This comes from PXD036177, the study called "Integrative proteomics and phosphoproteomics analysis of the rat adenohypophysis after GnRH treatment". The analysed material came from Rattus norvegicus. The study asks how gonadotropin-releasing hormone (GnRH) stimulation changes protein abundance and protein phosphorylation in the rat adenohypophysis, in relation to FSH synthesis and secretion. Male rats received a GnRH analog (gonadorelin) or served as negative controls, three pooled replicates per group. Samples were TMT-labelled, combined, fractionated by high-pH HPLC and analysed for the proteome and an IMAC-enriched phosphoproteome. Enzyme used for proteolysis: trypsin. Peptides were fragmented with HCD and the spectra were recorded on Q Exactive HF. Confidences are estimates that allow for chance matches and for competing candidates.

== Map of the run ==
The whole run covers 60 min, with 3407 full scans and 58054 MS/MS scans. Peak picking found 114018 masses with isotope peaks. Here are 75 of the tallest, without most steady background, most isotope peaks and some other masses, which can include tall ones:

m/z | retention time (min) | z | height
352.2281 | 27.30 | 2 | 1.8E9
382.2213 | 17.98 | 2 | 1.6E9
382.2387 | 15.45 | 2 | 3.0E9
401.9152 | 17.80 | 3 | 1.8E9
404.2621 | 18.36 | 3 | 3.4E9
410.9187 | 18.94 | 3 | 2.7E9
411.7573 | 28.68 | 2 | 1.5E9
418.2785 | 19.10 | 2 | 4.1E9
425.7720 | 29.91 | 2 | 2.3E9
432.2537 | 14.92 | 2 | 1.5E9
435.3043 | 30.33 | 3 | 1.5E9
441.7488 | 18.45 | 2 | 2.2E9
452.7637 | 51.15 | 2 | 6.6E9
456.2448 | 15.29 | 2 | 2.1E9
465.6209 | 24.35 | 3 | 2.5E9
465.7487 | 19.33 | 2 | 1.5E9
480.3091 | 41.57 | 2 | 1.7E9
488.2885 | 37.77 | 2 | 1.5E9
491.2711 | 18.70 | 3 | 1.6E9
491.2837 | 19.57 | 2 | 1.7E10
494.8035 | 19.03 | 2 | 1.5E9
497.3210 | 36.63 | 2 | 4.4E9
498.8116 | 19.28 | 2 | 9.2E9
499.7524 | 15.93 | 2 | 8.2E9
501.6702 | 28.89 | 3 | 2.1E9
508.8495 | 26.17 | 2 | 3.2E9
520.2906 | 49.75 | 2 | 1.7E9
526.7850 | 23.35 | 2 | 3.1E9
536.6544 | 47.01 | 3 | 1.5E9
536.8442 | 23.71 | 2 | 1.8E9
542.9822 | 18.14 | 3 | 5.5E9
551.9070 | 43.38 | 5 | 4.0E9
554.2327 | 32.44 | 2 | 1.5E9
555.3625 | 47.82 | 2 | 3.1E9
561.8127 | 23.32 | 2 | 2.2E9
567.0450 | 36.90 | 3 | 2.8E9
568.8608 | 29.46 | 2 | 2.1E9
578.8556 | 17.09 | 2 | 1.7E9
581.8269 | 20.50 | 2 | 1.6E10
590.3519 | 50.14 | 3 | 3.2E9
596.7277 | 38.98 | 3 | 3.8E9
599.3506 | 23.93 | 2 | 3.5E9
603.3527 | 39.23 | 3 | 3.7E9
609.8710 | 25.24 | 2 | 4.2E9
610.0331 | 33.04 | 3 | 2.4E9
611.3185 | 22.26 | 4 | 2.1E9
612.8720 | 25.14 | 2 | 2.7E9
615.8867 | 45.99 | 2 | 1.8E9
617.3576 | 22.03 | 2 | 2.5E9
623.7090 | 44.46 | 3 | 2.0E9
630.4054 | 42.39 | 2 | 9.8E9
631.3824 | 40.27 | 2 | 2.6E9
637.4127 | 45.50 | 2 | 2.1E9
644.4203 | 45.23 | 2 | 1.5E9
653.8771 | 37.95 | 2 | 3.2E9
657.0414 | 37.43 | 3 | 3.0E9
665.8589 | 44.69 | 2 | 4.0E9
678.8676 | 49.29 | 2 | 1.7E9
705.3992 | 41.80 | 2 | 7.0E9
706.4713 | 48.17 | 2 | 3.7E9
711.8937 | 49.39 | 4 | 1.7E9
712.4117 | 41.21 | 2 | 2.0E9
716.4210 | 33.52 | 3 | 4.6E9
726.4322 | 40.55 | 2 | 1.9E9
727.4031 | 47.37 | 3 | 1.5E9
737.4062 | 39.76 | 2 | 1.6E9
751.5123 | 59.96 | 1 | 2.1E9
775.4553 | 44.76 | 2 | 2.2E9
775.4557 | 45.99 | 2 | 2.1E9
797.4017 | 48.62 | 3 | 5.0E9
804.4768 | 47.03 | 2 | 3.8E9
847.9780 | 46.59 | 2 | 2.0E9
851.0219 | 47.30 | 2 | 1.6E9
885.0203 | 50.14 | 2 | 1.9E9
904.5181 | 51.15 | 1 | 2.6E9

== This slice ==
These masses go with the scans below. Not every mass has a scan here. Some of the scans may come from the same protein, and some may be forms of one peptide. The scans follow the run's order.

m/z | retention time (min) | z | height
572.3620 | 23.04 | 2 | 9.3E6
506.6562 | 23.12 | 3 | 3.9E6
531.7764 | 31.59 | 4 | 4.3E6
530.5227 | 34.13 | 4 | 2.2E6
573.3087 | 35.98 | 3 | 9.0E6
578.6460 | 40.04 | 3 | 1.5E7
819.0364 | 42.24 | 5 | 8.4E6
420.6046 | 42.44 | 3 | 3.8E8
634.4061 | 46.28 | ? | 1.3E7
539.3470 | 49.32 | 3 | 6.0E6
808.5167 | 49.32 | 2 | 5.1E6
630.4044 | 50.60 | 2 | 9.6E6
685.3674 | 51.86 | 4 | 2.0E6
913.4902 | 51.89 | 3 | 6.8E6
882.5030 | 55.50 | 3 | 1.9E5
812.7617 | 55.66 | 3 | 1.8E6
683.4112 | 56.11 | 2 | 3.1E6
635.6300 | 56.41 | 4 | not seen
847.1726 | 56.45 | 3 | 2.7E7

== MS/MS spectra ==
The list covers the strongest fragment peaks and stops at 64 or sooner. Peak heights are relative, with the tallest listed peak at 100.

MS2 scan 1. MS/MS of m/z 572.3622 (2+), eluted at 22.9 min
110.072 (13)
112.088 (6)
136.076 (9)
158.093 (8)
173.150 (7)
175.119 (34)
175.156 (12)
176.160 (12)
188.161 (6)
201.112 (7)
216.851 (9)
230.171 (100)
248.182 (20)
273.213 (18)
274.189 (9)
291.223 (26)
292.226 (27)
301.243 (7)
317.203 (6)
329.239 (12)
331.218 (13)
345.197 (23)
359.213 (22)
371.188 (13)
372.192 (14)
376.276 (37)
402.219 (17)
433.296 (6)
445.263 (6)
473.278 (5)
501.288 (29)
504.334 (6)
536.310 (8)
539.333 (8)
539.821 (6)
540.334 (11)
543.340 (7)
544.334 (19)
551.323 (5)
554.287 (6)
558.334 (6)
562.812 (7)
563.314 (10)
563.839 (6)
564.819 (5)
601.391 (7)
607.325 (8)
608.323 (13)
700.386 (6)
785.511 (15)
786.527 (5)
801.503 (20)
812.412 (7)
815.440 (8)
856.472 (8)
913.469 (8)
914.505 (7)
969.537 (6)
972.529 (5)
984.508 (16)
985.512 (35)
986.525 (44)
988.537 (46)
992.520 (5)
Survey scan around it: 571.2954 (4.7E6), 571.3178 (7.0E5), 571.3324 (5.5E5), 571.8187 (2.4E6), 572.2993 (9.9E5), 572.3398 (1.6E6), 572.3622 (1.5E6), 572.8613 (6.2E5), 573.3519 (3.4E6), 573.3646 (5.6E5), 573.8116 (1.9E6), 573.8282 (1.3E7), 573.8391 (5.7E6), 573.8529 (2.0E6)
First choice: [TMT6plex]-EPIAAGK[TMT6plex]
Estimated confidence: 80%
Other contenders: [TMT6plex]-EPLAAGK[TMT6plex] [5%]; something unlisted [15%]
I/L variants: identical fragment masses.
Source protein: Microtubule-associated protein 1B (Map1b, P15205) (or a close relative)
Annotation, taking the likeliest candidate: 376.276 -> y1; 433.296 -> y2; 504.334 -> y3; 785.511 -> y6; 359.213 -> b1; 331.218 -> a1; 230.171 -> whole tag

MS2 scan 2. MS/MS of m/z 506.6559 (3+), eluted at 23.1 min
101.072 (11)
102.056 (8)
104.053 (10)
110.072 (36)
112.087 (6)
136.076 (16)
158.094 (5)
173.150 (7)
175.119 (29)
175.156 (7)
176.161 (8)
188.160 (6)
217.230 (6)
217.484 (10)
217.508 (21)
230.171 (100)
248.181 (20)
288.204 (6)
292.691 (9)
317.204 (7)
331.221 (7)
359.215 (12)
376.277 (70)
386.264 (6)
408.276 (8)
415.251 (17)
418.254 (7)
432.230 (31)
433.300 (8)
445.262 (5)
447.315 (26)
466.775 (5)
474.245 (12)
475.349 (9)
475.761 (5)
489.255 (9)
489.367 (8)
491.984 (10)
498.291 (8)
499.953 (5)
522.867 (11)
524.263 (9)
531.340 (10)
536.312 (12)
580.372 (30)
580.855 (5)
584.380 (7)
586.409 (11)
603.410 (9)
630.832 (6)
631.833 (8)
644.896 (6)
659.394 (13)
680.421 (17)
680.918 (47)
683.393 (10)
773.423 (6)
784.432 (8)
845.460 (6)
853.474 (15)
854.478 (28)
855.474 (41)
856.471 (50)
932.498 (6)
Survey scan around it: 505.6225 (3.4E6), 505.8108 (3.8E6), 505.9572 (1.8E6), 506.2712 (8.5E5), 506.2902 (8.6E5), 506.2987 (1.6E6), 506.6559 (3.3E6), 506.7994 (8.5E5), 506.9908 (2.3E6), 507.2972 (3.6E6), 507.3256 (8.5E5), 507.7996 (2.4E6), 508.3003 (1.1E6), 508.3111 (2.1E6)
First choice: [TMT6plex]-EDK[TMT6plex]TPLK[TMT6plex]
Estimated confidence: 95%
Source protein: Microtubule-associated protein 1B (Map1b, P15205)
Annotation: 376.277 -> y1; 489.367 -> y2; 586.409 -> y3; 522.867 -> y5++; 580.372 -> y6++; 359.215 -> b1; 474.245 -> b2; 466.775 -> b4++; 331.221 -> a1; 102.056 -> imm(E); 230.171 -> whole tag

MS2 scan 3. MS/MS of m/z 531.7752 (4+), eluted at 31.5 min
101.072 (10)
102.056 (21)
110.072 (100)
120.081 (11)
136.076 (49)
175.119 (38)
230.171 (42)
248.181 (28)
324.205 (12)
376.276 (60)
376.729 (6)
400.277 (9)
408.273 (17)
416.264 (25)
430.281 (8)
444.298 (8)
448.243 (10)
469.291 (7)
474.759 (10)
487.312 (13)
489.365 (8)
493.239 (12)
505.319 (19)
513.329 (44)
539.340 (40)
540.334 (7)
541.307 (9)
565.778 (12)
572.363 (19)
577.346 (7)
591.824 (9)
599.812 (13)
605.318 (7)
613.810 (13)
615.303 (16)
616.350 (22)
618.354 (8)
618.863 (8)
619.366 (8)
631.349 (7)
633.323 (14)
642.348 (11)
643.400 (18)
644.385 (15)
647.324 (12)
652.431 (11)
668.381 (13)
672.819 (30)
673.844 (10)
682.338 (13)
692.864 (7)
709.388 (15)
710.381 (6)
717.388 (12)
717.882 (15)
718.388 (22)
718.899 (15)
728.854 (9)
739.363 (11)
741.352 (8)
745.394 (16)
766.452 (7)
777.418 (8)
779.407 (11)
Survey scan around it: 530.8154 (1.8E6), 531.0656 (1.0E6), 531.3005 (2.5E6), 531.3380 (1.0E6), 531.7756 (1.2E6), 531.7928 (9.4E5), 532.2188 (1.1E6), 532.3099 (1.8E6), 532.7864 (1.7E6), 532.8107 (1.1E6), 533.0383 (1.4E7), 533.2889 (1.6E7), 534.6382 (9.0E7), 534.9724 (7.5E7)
First choice: no reliable match

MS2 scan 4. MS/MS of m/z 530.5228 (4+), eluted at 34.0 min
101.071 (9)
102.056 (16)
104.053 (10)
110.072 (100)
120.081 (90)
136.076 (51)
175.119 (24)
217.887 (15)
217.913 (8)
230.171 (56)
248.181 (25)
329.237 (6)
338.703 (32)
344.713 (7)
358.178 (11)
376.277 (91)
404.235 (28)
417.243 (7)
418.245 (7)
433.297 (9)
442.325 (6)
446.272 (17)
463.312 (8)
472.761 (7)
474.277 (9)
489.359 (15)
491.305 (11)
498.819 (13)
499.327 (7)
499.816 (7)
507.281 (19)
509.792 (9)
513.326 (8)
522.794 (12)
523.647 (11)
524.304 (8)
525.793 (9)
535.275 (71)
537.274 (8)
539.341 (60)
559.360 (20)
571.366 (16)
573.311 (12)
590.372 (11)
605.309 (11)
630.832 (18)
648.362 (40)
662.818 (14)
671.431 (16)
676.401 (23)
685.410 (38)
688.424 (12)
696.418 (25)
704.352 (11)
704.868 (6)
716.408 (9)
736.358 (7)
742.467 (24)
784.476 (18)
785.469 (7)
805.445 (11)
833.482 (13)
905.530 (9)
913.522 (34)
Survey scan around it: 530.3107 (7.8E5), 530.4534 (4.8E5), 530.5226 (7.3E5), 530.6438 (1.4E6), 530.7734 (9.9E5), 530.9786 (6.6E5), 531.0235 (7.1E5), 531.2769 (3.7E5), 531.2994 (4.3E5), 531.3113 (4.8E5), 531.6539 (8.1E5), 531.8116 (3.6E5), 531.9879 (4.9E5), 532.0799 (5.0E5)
First choice: [TMT6plex]-SSMLFDTM[Oxidation]QHHLALSR
Estimated confidence: 99%
Source protein: Microtubule-associated protein 1B (Map1b, P15205)
Annotation: 175.119 -> y1; 446.272 -> y4; 559.360 -> y5; 696.418 -> y6; 833.482 -> y7; 417.243 -> y7++; 605.309 -> y10++; 662.818 -> y11++; 736.358 -> y12++; 404.235 -> b2; 535.275 -> b3; 648.362 -> b4; 472.761 -> y8-NH3++; 573.311 -> y10-CH4SO++; 507.281 -> a3; 101.071 -> imm(Q); 104.053 -> imm(M); 110.072 -> imm(H); 120.081 -> imm(F); 230.171 -> whole tag

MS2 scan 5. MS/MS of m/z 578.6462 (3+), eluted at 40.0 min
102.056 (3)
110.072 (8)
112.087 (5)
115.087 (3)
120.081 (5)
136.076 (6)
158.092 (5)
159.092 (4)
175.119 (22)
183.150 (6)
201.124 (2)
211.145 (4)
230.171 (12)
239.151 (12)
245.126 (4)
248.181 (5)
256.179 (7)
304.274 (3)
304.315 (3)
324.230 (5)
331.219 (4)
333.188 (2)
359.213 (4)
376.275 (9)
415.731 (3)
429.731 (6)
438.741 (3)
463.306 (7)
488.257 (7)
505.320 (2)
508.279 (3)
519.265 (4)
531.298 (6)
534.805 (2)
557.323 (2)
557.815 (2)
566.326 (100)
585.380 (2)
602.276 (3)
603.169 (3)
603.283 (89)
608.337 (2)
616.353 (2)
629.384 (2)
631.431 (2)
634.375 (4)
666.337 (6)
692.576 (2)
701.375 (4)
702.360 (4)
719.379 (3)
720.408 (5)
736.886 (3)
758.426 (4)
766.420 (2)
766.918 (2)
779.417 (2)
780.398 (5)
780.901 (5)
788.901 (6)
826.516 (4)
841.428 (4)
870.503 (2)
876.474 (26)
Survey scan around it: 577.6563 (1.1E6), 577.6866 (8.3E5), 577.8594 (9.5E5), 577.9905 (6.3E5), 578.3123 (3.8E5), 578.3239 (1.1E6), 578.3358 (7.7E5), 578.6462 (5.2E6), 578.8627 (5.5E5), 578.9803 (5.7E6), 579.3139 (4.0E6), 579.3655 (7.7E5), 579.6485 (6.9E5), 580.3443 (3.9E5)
First choice: [TMT6plex]-EEDVRPIFWASR
Estimated confidence: 99%
Source protein: Methylenetetrahydrofolate reductase (Mthfr, A6IU41)
Annotation: 175.119 -> y1; 333.188 -> y3; 519.265 -> y4; 666.337 -> y5; 779.417 -> y6; 876.474 -> y7; 438.741 -> y7++; 566.326 -> y9++; 359.213 -> b1; 488.257 -> b2; 603.283 -> b3; 429.731 -> b5++; 608.337 -> b8++; 701.375 -> b9++; 736.886 -> b10++; 158.092 -> y1-NH3; 245.126 -> y2-NH3; 508.279 -> y8-NH3++; 557.323 -> y9-H2O++; 557.815 -> y9-NH3++; 841.428 -> b5-NH3; 331.219 -> a1; 183.150 -> internal PI-CO; 211.145 -> internal PI; 256.179 -> internal VR; 702.360 -> internal PIFWAS; 102.056 -> imm(E); 112.087 -> imm(R-NH3); 120.081 -> imm(F); 159.092 -> imm(W); 230.171 -> whole tag

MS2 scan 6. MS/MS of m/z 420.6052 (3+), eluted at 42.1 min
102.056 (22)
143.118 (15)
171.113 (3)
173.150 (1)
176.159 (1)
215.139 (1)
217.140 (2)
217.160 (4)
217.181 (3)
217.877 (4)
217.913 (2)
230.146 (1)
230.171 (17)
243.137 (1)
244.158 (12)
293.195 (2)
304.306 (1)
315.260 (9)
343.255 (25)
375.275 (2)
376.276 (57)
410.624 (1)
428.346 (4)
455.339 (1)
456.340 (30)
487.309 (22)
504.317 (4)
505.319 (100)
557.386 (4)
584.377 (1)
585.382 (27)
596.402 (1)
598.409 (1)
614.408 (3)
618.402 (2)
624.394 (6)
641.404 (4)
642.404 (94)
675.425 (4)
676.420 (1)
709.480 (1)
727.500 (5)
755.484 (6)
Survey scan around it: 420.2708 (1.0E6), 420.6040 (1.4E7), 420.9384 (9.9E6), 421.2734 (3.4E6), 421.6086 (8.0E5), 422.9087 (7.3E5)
First choice: [TMT6plex]-LLEGIEK[TMT6plex]
Estimated confidence: 50%
Other contenders: [TMT6plex]-ILEGLEK[TMT6plex] [50%]
I/L variants: identical fragment masses.
Source protein: Microtubule-associated protein 1B (Map1b, P15205) (or a close relative)
Annotation, taking the likeliest candidate: 376.276 -> y1; 505.319 -> y2; 618.402 -> y3; 675.425 -> y4; 343.255 -> b1; 456.340 -> b2; 585.382 -> b3; 642.404 -> b4; 755.484 -> b5; 487.309 -> y2-H2O; 244.158 -> y2-H2O++; 624.394 -> b4-H2O; 315.260 -> a1; 428.346 -> a2; 557.386 -> a3; 614.408 -> a4; 143.118 -> internal GI-CO; 171.113 -> internal GI; 215.139 -> internal LE-CO; 243.137 -> internal LE; 102.056 -> imm(E); 230.171 -> whole tag

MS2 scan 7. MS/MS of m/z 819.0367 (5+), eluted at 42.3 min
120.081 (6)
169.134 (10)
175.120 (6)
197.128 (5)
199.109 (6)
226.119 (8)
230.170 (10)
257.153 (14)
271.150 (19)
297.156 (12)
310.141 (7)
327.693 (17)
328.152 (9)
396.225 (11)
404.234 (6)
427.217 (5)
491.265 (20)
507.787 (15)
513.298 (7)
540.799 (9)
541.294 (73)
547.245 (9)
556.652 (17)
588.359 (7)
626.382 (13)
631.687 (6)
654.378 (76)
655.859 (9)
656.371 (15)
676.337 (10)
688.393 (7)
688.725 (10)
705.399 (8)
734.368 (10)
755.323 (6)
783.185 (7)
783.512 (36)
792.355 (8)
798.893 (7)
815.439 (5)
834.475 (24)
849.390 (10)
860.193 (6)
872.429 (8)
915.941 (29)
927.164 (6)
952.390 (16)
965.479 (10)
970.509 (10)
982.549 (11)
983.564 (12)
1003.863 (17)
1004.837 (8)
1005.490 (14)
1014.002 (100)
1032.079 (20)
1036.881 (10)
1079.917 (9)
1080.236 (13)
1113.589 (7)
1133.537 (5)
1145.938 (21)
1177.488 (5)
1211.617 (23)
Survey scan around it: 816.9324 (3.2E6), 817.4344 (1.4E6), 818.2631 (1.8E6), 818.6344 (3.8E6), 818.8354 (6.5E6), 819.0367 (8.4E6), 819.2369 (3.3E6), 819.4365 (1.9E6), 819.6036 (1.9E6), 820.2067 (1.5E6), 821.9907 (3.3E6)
First choice: [TMT6plex]-SSHLPTEVTEK[TMT6plex]PQAVPVSFEFTEAK[TMT6plex]DENER with an M+2 precursor
Estimated confidence: 99%
Source protein: Microtubule-associated protein 1B (Map1b, P15205)
Annotation: 175.120 -> y1; 547.245 -> y4; 734.368 -> y10++; 798.893 -> y11++; 872.429 -> y12++; 915.941 -> y13++; 965.479 -> y14++; 1014.002 -> y15++; 676.337 -> y15+++; 1211.617 -> y19++; 927.164 -> y20+++; 1003.863 -> y22+++; 1036.881 -> y23+++; 1113.589 -> y25+++; 1145.938 -> y26+++; 404.234 -> b2; 541.294 -> b3; 271.150 -> b3++; 654.378 -> b4; 327.693 -> b4++; 491.265 -> b7++; 540.799 -> b8++; 834.475 -> b11++; 556.652 -> b11+++; 631.687 -> b13+++; 982.549 -> b14++; 1032.079 -> b15++; 688.393 -> b15+++; 1005.490 -> y15-NH3++; 513.298 -> a3; 626.382 -> a4; 169.134 -> internal VP-CO; 197.128 -> internal VP; 199.109 -> internal PT; 226.119 -> internal PQ; 297.156 -> internal PQA; 310.141 -> internal PTE-H2O; 328.152 -> internal PTE; 396.225 -> internal PQAV; 427.217 -> internal PTEV; 588.359 -> internal TEK[TMT6plex]; 120.081 -> imm(F); 230.170 -> whole tag; 688.725 -> b15+++ 13C

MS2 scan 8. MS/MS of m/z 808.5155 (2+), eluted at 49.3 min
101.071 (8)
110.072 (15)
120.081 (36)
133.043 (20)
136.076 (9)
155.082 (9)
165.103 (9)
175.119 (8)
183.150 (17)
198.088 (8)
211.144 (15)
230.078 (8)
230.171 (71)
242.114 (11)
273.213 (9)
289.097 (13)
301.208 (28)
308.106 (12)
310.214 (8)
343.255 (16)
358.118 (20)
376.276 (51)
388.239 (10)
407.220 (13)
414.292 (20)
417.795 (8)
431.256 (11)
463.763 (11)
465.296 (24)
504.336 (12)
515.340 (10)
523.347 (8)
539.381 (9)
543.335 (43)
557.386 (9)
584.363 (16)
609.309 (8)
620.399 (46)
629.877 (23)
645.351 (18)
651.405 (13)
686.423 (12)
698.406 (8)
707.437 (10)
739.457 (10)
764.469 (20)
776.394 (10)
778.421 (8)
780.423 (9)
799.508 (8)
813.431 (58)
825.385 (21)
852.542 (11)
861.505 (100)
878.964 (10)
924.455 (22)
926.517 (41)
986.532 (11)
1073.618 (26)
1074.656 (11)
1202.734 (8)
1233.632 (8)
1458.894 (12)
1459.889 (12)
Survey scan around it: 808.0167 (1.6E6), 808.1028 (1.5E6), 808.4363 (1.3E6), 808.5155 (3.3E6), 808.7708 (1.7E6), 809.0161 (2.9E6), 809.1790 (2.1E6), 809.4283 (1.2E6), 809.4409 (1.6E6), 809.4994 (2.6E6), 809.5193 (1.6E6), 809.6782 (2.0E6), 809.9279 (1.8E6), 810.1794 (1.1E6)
First choice: [TMT6plex]-AIEPVILFQK[TMT6plex]
Estimated confidence: 99%
Source protein: Microtubule-associated protein 1B (Map1b, P15205)
Annotation: 376.276 -> y1; 504.336 -> y2; 651.405 -> y3; 1202.734 -> y8; 301.208 -> b1; 414.292 -> b2; 543.335 -> b3; 739.457 -> b5; 852.542 -> b6; 273.213 -> a1; 515.340 -> a3; 799.508 -> prec-H2O++; 310.214 -> internal PVI; 101.071 -> imm(Q); 120.081 -> imm(F); 230.171 -> whole tag

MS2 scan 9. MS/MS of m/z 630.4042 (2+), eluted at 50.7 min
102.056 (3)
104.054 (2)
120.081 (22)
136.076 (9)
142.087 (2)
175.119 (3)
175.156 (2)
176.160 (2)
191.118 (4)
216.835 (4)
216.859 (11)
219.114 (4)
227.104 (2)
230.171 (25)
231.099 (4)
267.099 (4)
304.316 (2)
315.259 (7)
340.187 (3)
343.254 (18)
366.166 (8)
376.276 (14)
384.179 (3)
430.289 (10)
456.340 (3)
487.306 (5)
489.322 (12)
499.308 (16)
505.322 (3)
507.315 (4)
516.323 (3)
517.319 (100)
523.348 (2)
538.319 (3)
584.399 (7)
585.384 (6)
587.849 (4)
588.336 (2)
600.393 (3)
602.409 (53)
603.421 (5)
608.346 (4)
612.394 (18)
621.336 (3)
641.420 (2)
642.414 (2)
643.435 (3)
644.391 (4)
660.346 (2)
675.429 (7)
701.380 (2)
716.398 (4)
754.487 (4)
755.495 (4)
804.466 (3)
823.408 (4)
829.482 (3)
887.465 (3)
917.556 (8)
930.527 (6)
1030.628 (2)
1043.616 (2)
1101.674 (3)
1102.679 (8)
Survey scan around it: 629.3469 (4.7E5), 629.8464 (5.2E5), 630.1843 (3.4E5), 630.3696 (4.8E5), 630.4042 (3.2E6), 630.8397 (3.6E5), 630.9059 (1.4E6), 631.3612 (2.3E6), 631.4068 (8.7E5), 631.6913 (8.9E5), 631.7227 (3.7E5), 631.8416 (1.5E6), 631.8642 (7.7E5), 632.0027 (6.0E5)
First choice: [TMT6plex]-LLEGIEK[TMT6plex]
Estimated confidence: 50%
Other contenders: [TMT6plex]-ILEGLEK[TMT6plex] [50%]
I/L variants: identical fragment masses.
Source protein: Microtubule-associated protein 1B (Map1b, P15205) (or a close relative)
Annotation, taking the likeliest candidate: 376.276 -> y1; 505.322 -> y2; 675.429 -> y4; 804.466 -> y5; 917.556 -> y6; 343.254 -> b1; 456.340 -> b2; 585.384 -> b3; 642.414 -> b4; 755.495 -> b5; 487.306 -> y2-H2O; 600.393 -> y3-H2O; 315.259 -> a1; 102.056 -> imm(E); 230.171 -> whole tag

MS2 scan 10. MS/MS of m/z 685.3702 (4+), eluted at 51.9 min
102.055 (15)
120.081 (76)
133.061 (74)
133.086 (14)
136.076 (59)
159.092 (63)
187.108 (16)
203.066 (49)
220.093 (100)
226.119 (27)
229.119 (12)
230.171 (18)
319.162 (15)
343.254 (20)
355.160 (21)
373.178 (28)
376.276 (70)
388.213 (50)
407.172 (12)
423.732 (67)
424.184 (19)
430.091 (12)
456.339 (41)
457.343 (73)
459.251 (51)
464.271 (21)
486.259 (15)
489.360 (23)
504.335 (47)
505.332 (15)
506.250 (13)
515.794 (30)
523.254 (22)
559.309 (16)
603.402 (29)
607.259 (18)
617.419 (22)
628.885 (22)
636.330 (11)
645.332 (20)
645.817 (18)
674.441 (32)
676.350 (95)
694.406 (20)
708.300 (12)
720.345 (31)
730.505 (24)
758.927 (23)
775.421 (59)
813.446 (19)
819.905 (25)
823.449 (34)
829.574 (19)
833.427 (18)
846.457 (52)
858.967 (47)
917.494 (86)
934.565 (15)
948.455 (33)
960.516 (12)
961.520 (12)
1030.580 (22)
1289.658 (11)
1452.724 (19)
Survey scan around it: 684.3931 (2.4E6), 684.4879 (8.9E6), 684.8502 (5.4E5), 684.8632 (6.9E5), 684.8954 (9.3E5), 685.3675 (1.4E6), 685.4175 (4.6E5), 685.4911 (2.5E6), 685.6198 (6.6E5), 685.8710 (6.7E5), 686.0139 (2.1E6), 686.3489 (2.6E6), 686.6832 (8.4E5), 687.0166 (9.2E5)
First choice: [TMT6plex]-DM[Oxidation]DLIDVNEAFAPQFLAVQK[TMT6plex]
Estimated confidence: 90%
Source protein: Acetyl-CoA acyltransferase 2 (Acaa2, A0A0G2K642)
Annotation: 376.276 -> y1; 504.335 -> y2; 603.402 -> y3; 674.441 -> y4; 607.259 -> b3; 720.345 -> b4; 833.427 -> b5; 948.455 -> b6; 102.055 -> imm(E); 120.081 -> imm(F); 230.171 -> whole tag

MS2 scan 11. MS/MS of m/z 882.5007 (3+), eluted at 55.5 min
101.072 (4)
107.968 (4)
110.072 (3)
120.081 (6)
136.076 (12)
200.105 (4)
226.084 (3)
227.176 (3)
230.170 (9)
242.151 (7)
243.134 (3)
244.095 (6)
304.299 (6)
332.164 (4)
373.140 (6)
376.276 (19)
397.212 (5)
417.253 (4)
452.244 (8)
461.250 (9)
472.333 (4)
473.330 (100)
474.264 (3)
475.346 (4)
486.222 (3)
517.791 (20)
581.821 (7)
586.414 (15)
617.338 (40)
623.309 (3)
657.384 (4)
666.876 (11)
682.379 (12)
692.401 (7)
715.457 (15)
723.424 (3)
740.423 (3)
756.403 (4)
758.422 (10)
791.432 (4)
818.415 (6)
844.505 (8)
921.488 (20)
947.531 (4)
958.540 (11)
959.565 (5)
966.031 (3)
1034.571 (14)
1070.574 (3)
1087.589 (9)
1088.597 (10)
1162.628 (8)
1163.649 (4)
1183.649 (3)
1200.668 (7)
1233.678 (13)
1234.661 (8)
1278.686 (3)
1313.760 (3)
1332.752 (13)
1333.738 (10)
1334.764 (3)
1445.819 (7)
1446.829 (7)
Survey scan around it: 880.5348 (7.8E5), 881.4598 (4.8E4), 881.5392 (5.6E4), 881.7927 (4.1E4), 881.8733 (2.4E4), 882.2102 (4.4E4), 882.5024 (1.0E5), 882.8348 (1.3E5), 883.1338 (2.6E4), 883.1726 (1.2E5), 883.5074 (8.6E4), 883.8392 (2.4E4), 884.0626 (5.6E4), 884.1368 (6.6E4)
First choice: [TMT6plex]-QGLETYLQAVILENEELPK[TMT6plex]
Estimated confidence: 99%
Source protein: Sorting nexin-24 (Snx24, Q5U2S5)
Annotation: 376.276 -> y1; 473.330 -> y2; 586.414 -> y3; 715.457 -> y4; 844.505 -> y5; 958.540 -> y6; 1087.589 -> y7; 1200.668 -> y8; 1313.760 -> y9; 657.384 -> b4; 758.422 -> b5; 921.488 -> b6; 1034.571 -> b7; 1162.628 -> b8; 1233.678 -> b9; 1332.752 -> b10; 1445.819 -> b11; 1070.574 -> y7-NH3; 1183.649 -> y8-NH3; 740.423 -> b5-H2O; 200.105 -> internal QA; 226.084 -> internal EN-H2O; 227.176 -> internal IL; 242.151 -> internal LQ; 243.134 -> internal LE; 244.095 -> internal EN; 486.222 -> internal LENE; 101.072 -> imm(Q); 136.076 -> imm(Y); 230.170 -> whole tag; 1088.597 -> y7 13C; 1446.829 -> b11 13C

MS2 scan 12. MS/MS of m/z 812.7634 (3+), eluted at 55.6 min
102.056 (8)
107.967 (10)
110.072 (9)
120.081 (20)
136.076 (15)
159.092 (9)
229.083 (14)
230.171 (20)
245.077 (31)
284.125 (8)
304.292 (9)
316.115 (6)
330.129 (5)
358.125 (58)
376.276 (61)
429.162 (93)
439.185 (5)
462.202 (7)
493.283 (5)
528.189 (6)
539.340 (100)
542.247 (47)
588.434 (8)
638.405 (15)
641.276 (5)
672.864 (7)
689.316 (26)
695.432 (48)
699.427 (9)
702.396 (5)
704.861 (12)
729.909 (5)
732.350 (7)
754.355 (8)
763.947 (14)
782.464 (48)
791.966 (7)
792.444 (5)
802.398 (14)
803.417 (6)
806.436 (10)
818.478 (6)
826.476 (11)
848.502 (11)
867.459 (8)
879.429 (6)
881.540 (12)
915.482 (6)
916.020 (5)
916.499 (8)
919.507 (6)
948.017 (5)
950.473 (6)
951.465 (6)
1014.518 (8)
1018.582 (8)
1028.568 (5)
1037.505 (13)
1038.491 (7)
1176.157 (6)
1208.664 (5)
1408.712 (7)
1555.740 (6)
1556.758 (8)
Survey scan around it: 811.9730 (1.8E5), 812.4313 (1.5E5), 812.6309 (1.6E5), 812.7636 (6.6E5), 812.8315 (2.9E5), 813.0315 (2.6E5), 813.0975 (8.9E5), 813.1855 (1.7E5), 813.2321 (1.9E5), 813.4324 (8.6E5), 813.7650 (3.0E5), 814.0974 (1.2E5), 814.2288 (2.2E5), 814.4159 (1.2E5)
First choice: [Acetyl]-ADEALFLLLHNEM[Oxidation]VSGVYK[TMT6plex]
Estimated confidence: 99%
Source protein: Trafficking protein particle complex subunit 6B (Trappc6b, D3ZES2)
Annotation: 376.276 -> y1; 539.340 -> y2; 638.405 -> y3; 695.432 -> y4; 782.464 -> y5; 881.540 -> y6; 948.017 -> y14++; 229.083 -> b2; 358.125 -> b3; 429.162 -> b4; 542.247 -> b5; 689.316 -> b6; 802.398 -> b7; 915.482 -> b8; 1028.568 -> b9; 1408.712 -> b12; 704.861 -> b12++; 1555.740 -> b13; 916.020 -> y14-CH4SO++; 330.129 -> a3; 245.077 -> internal DE; 316.115 -> internal DEA; 528.189 -> internal HNEM[Oxidation]; 102.056 -> imm(E); 110.072 -> imm(H); 120.081 -> imm(F); 136.076 -> imm(Y); 230.171 -> whole tag

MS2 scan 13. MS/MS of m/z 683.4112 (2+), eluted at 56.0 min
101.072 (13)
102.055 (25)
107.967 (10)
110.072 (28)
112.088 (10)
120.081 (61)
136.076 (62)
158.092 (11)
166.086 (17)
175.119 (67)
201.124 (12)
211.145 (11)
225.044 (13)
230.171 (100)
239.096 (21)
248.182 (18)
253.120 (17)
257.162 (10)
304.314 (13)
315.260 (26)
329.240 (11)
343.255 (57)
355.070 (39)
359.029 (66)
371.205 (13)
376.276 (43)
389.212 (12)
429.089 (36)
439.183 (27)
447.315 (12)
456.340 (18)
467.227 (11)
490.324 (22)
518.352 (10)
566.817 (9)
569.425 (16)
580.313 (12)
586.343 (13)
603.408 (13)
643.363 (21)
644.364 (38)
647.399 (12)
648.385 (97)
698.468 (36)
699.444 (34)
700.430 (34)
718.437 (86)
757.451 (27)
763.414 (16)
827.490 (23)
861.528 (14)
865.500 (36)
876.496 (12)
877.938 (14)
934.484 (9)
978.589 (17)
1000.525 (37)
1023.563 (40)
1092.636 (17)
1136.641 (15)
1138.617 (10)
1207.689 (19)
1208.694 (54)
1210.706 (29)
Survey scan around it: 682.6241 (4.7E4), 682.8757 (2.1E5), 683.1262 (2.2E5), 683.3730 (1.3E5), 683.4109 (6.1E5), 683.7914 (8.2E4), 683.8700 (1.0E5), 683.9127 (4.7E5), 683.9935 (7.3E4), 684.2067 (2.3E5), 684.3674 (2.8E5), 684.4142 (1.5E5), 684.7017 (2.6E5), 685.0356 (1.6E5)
First choice: [TMT6plex]-LFLDFLNVR
Estimated confidence: 99%
Source protein: Sorting nexin-24 (Snx24, Q5U2S5)
Annotation: 175.119 -> y1; 648.385 -> y5; 763.414 -> y6; 876.496 -> y7; 1023.563 -> y8; 343.255 -> b1; 490.324 -> b2; 603.408 -> b3; 718.437 -> b4; 865.500 -> b5; 978.589 -> b6; 1092.636 -> b7; 158.092 -> y1-NH3; 257.162 -> y2-NH3; 371.205 -> y3-NH3; 700.430 -> b4-H2O; 315.260 -> a1; 112.088 -> imm(R-NH3); 120.081 -> imm(F); 230.171 -> whole tag

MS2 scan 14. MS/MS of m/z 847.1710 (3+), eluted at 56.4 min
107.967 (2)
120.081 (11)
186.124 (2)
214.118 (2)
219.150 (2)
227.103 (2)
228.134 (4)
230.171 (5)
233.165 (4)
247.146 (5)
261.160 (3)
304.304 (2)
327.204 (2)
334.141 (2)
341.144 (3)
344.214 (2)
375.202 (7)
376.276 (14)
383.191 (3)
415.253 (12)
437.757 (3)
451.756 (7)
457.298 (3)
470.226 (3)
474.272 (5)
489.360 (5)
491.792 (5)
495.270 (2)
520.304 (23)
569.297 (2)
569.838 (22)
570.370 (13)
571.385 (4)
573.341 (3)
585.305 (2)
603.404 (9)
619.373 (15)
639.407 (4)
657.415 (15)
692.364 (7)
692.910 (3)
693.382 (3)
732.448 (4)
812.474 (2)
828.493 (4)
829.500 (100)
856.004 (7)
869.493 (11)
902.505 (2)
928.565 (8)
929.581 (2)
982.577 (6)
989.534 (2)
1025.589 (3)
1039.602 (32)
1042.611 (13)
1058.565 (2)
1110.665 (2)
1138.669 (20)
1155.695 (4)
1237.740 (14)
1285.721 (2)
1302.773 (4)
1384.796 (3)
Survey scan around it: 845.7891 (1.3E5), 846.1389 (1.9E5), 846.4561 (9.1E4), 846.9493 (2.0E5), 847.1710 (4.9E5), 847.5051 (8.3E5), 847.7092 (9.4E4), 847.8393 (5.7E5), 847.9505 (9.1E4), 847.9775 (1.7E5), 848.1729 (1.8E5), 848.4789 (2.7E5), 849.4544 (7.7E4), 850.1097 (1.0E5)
First choice: [TMT6plex]-NLISPDLGVVFLNVPENLK[TMT6plex]
Estimated confidence: 99%
Source protein: Microtubule-associated protein 1B (Map1b, P15205)
Annotation: 376.276 -> y1; 489.360 -> y2; 603.404 -> y3; 732.448 -> y4; 829.500 -> y5; 415.253 -> y5++; 928.565 -> y6; 1042.611 -> y7; 1155.695 -> y8; 1302.773 -> y9; 344.214 -> b1; 457.298 -> b2; 657.415 -> b4; 869.493 -> b6; 982.577 -> b7; 1039.602 -> b8; 1138.669 -> b9; 1237.740 -> b10; 1384.796 -> b11; 812.474 -> y5-NH3; 1025.589 -> y7-NH3; 569.838 -> y8-NH3++; 692.910 -> y10-NH3++; 639.407 -> b4-H2O; 186.124 -> internal NV-CO; 214.118 -> internal NV; 219.150 -> internal VF-CO; 227.103 -> internal PE; 228.134 -> internal LN; 233.165 -> internal FL-CO; 247.146 -> internal VF; 261.160 -> internal FL; 327.204 -> internal LNV; 341.144 -> internal PEN; 375.202 -> internal FLN; 383.191 -> internal PDLG; 474.272 -> internal VFLN; 120.081 -> imm(F); 230.171 -> whole tag

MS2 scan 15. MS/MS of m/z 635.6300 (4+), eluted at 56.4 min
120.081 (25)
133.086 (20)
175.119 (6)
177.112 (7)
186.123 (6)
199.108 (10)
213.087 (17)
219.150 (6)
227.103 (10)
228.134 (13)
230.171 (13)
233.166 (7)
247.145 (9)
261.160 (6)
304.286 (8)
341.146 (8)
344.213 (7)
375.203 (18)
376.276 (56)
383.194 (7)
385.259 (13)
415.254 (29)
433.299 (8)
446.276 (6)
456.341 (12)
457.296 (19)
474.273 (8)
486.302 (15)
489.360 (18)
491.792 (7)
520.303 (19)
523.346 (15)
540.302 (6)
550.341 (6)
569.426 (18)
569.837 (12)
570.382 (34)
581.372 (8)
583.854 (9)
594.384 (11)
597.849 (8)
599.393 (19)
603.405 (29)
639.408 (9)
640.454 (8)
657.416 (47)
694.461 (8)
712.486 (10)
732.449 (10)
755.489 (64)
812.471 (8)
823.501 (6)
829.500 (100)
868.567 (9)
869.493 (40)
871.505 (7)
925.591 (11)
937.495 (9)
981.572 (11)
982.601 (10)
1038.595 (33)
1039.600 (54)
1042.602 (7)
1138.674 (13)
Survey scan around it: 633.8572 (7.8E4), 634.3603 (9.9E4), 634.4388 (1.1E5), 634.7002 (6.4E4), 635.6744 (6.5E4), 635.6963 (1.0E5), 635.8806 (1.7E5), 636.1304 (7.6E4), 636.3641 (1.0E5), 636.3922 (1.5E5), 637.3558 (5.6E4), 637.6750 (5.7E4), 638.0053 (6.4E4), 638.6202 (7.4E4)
Same neutral mass as scan 14, at another charge and at about the same time. Shared peaks include that scan's b9, y1, y2, y3, y4, y5, y5++ and y7.
First choice: [TMT6plex]-NLISPDLGVVFLNVPENLK[TMT6plex]
Estimated confidence: 99%
Source protein: Microtubule-associated protein 1B (Map1b, P15205)
Annotation: 376.276 -> y1; 489.360 -> y2; 603.405 -> y3; 732.449 -> y4; 829.500 -> y5; 415.254 -> y5++; 1042.602 -> y7; 344.213 -> b1; 457.296 -> b2; 570.382 -> b3; 657.416 -> b4; 869.493 -> b6; 1039.600 -> b8; 1138.674 -> b9; 812.471 -> y5-NH3; 569.837 -> y8-NH3++; 639.408 -> b4-H2O; 199.108 -> internal PE-CO; 213.087 -> internal PD; 219.150 -> internal VF-CO; 227.103 -> internal PE; 228.134 -> internal LN; 233.166 -> internal FL-CO; 247.145 -> internal VF; 261.160 -> internal FL; 341.146 -> internal PEN; 375.203 -> internal FLN; 383.194 -> internal PDLG; 474.273 -> internal VFLN; 120.081 -> imm(F); 230.171 -> whole tag

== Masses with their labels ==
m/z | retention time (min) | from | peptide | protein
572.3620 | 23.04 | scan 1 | [TMT6plex]-EPIAAGK[TMT6plex] (I or L uncertain) | Map1b (or a close relative)
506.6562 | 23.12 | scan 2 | [TMT6plex]-EDK[TMT6plex]TPLK[TMT6plex] | Map1b
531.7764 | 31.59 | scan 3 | unknown | -
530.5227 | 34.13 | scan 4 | [TMT6plex]-SSMLFDTM[Oxidation]QHHLALSR | Map1b
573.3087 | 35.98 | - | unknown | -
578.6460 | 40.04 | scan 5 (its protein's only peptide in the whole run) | [TMT6plex]-EEDVRPIFWASR | Mthfr (rests on one peptide)
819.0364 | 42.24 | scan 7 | [TMT6plex]-SSHLPTEVTEK[TMT6plex]PQAVPVSFEFTEAK[TMT6plex]DENER with an M+2 precursor | Map1b
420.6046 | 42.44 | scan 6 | [TMT6plex]-LLEGIEK[TMT6plex] (I or L uncertain) | Map1b (or a close relative)
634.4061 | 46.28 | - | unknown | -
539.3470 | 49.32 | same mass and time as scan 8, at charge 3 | [TMT6plex]-AIEPVILFQK[TMT6plex] | Map1b
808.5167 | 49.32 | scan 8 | [TMT6plex]-AIEPVILFQK[TMT6plex] | Map1b
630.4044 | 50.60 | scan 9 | [TMT6plex]-LLEGIEK[TMT6plex] (I or L uncertain) | Map1b (or a close relative)
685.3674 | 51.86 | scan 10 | [TMT6plex]-DM[Oxidation]DLIDVNEAFAPQFLAVQK[TMT6plex] | Acaa2
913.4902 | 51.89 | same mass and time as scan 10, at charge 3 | [TMT6plex]-DM[Oxidation]DLIDVNEAFAPQFLAVQK[TMT6plex] | Acaa2
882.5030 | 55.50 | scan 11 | [TMT6plex]-QGLETYLQAVILENEELPK[TMT6plex] | Snx24
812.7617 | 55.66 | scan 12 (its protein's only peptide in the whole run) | [Acetyl]-ADEALFLLLHNEM[Oxidation]VSGVYK[TMT6plex] | Trappc6b (rests on one peptide)
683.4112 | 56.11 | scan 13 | [TMT6plex]-LFLDFLNVR | Snx24
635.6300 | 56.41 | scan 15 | [TMT6plex]-NLISPDLGVVFLNVPENLK[TMT6plex] | Map1b
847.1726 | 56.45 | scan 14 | [TMT6plex]-NLISPDLGVVFLNVPENLK[TMT6plex] | Map1b

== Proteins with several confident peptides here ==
- Scans 1, 2, 4, 6, 7, 8, 9, 14 and 15: 7 peptides of Microtubule-associated protein 1B (Map1b, P15205). These scans cover residues 348-366, 405-414, 498-504, 662-668, 766-772, 1338-1367 and 1827-1842 of its 2461 residues. 2 of the peptides could also come from a close relative.
- Scans 11 and 13: 2 peptides of Sorting nexin-24 (Snx24, Q5U2S5). These scans cover residues 76-103 of its 169 residues.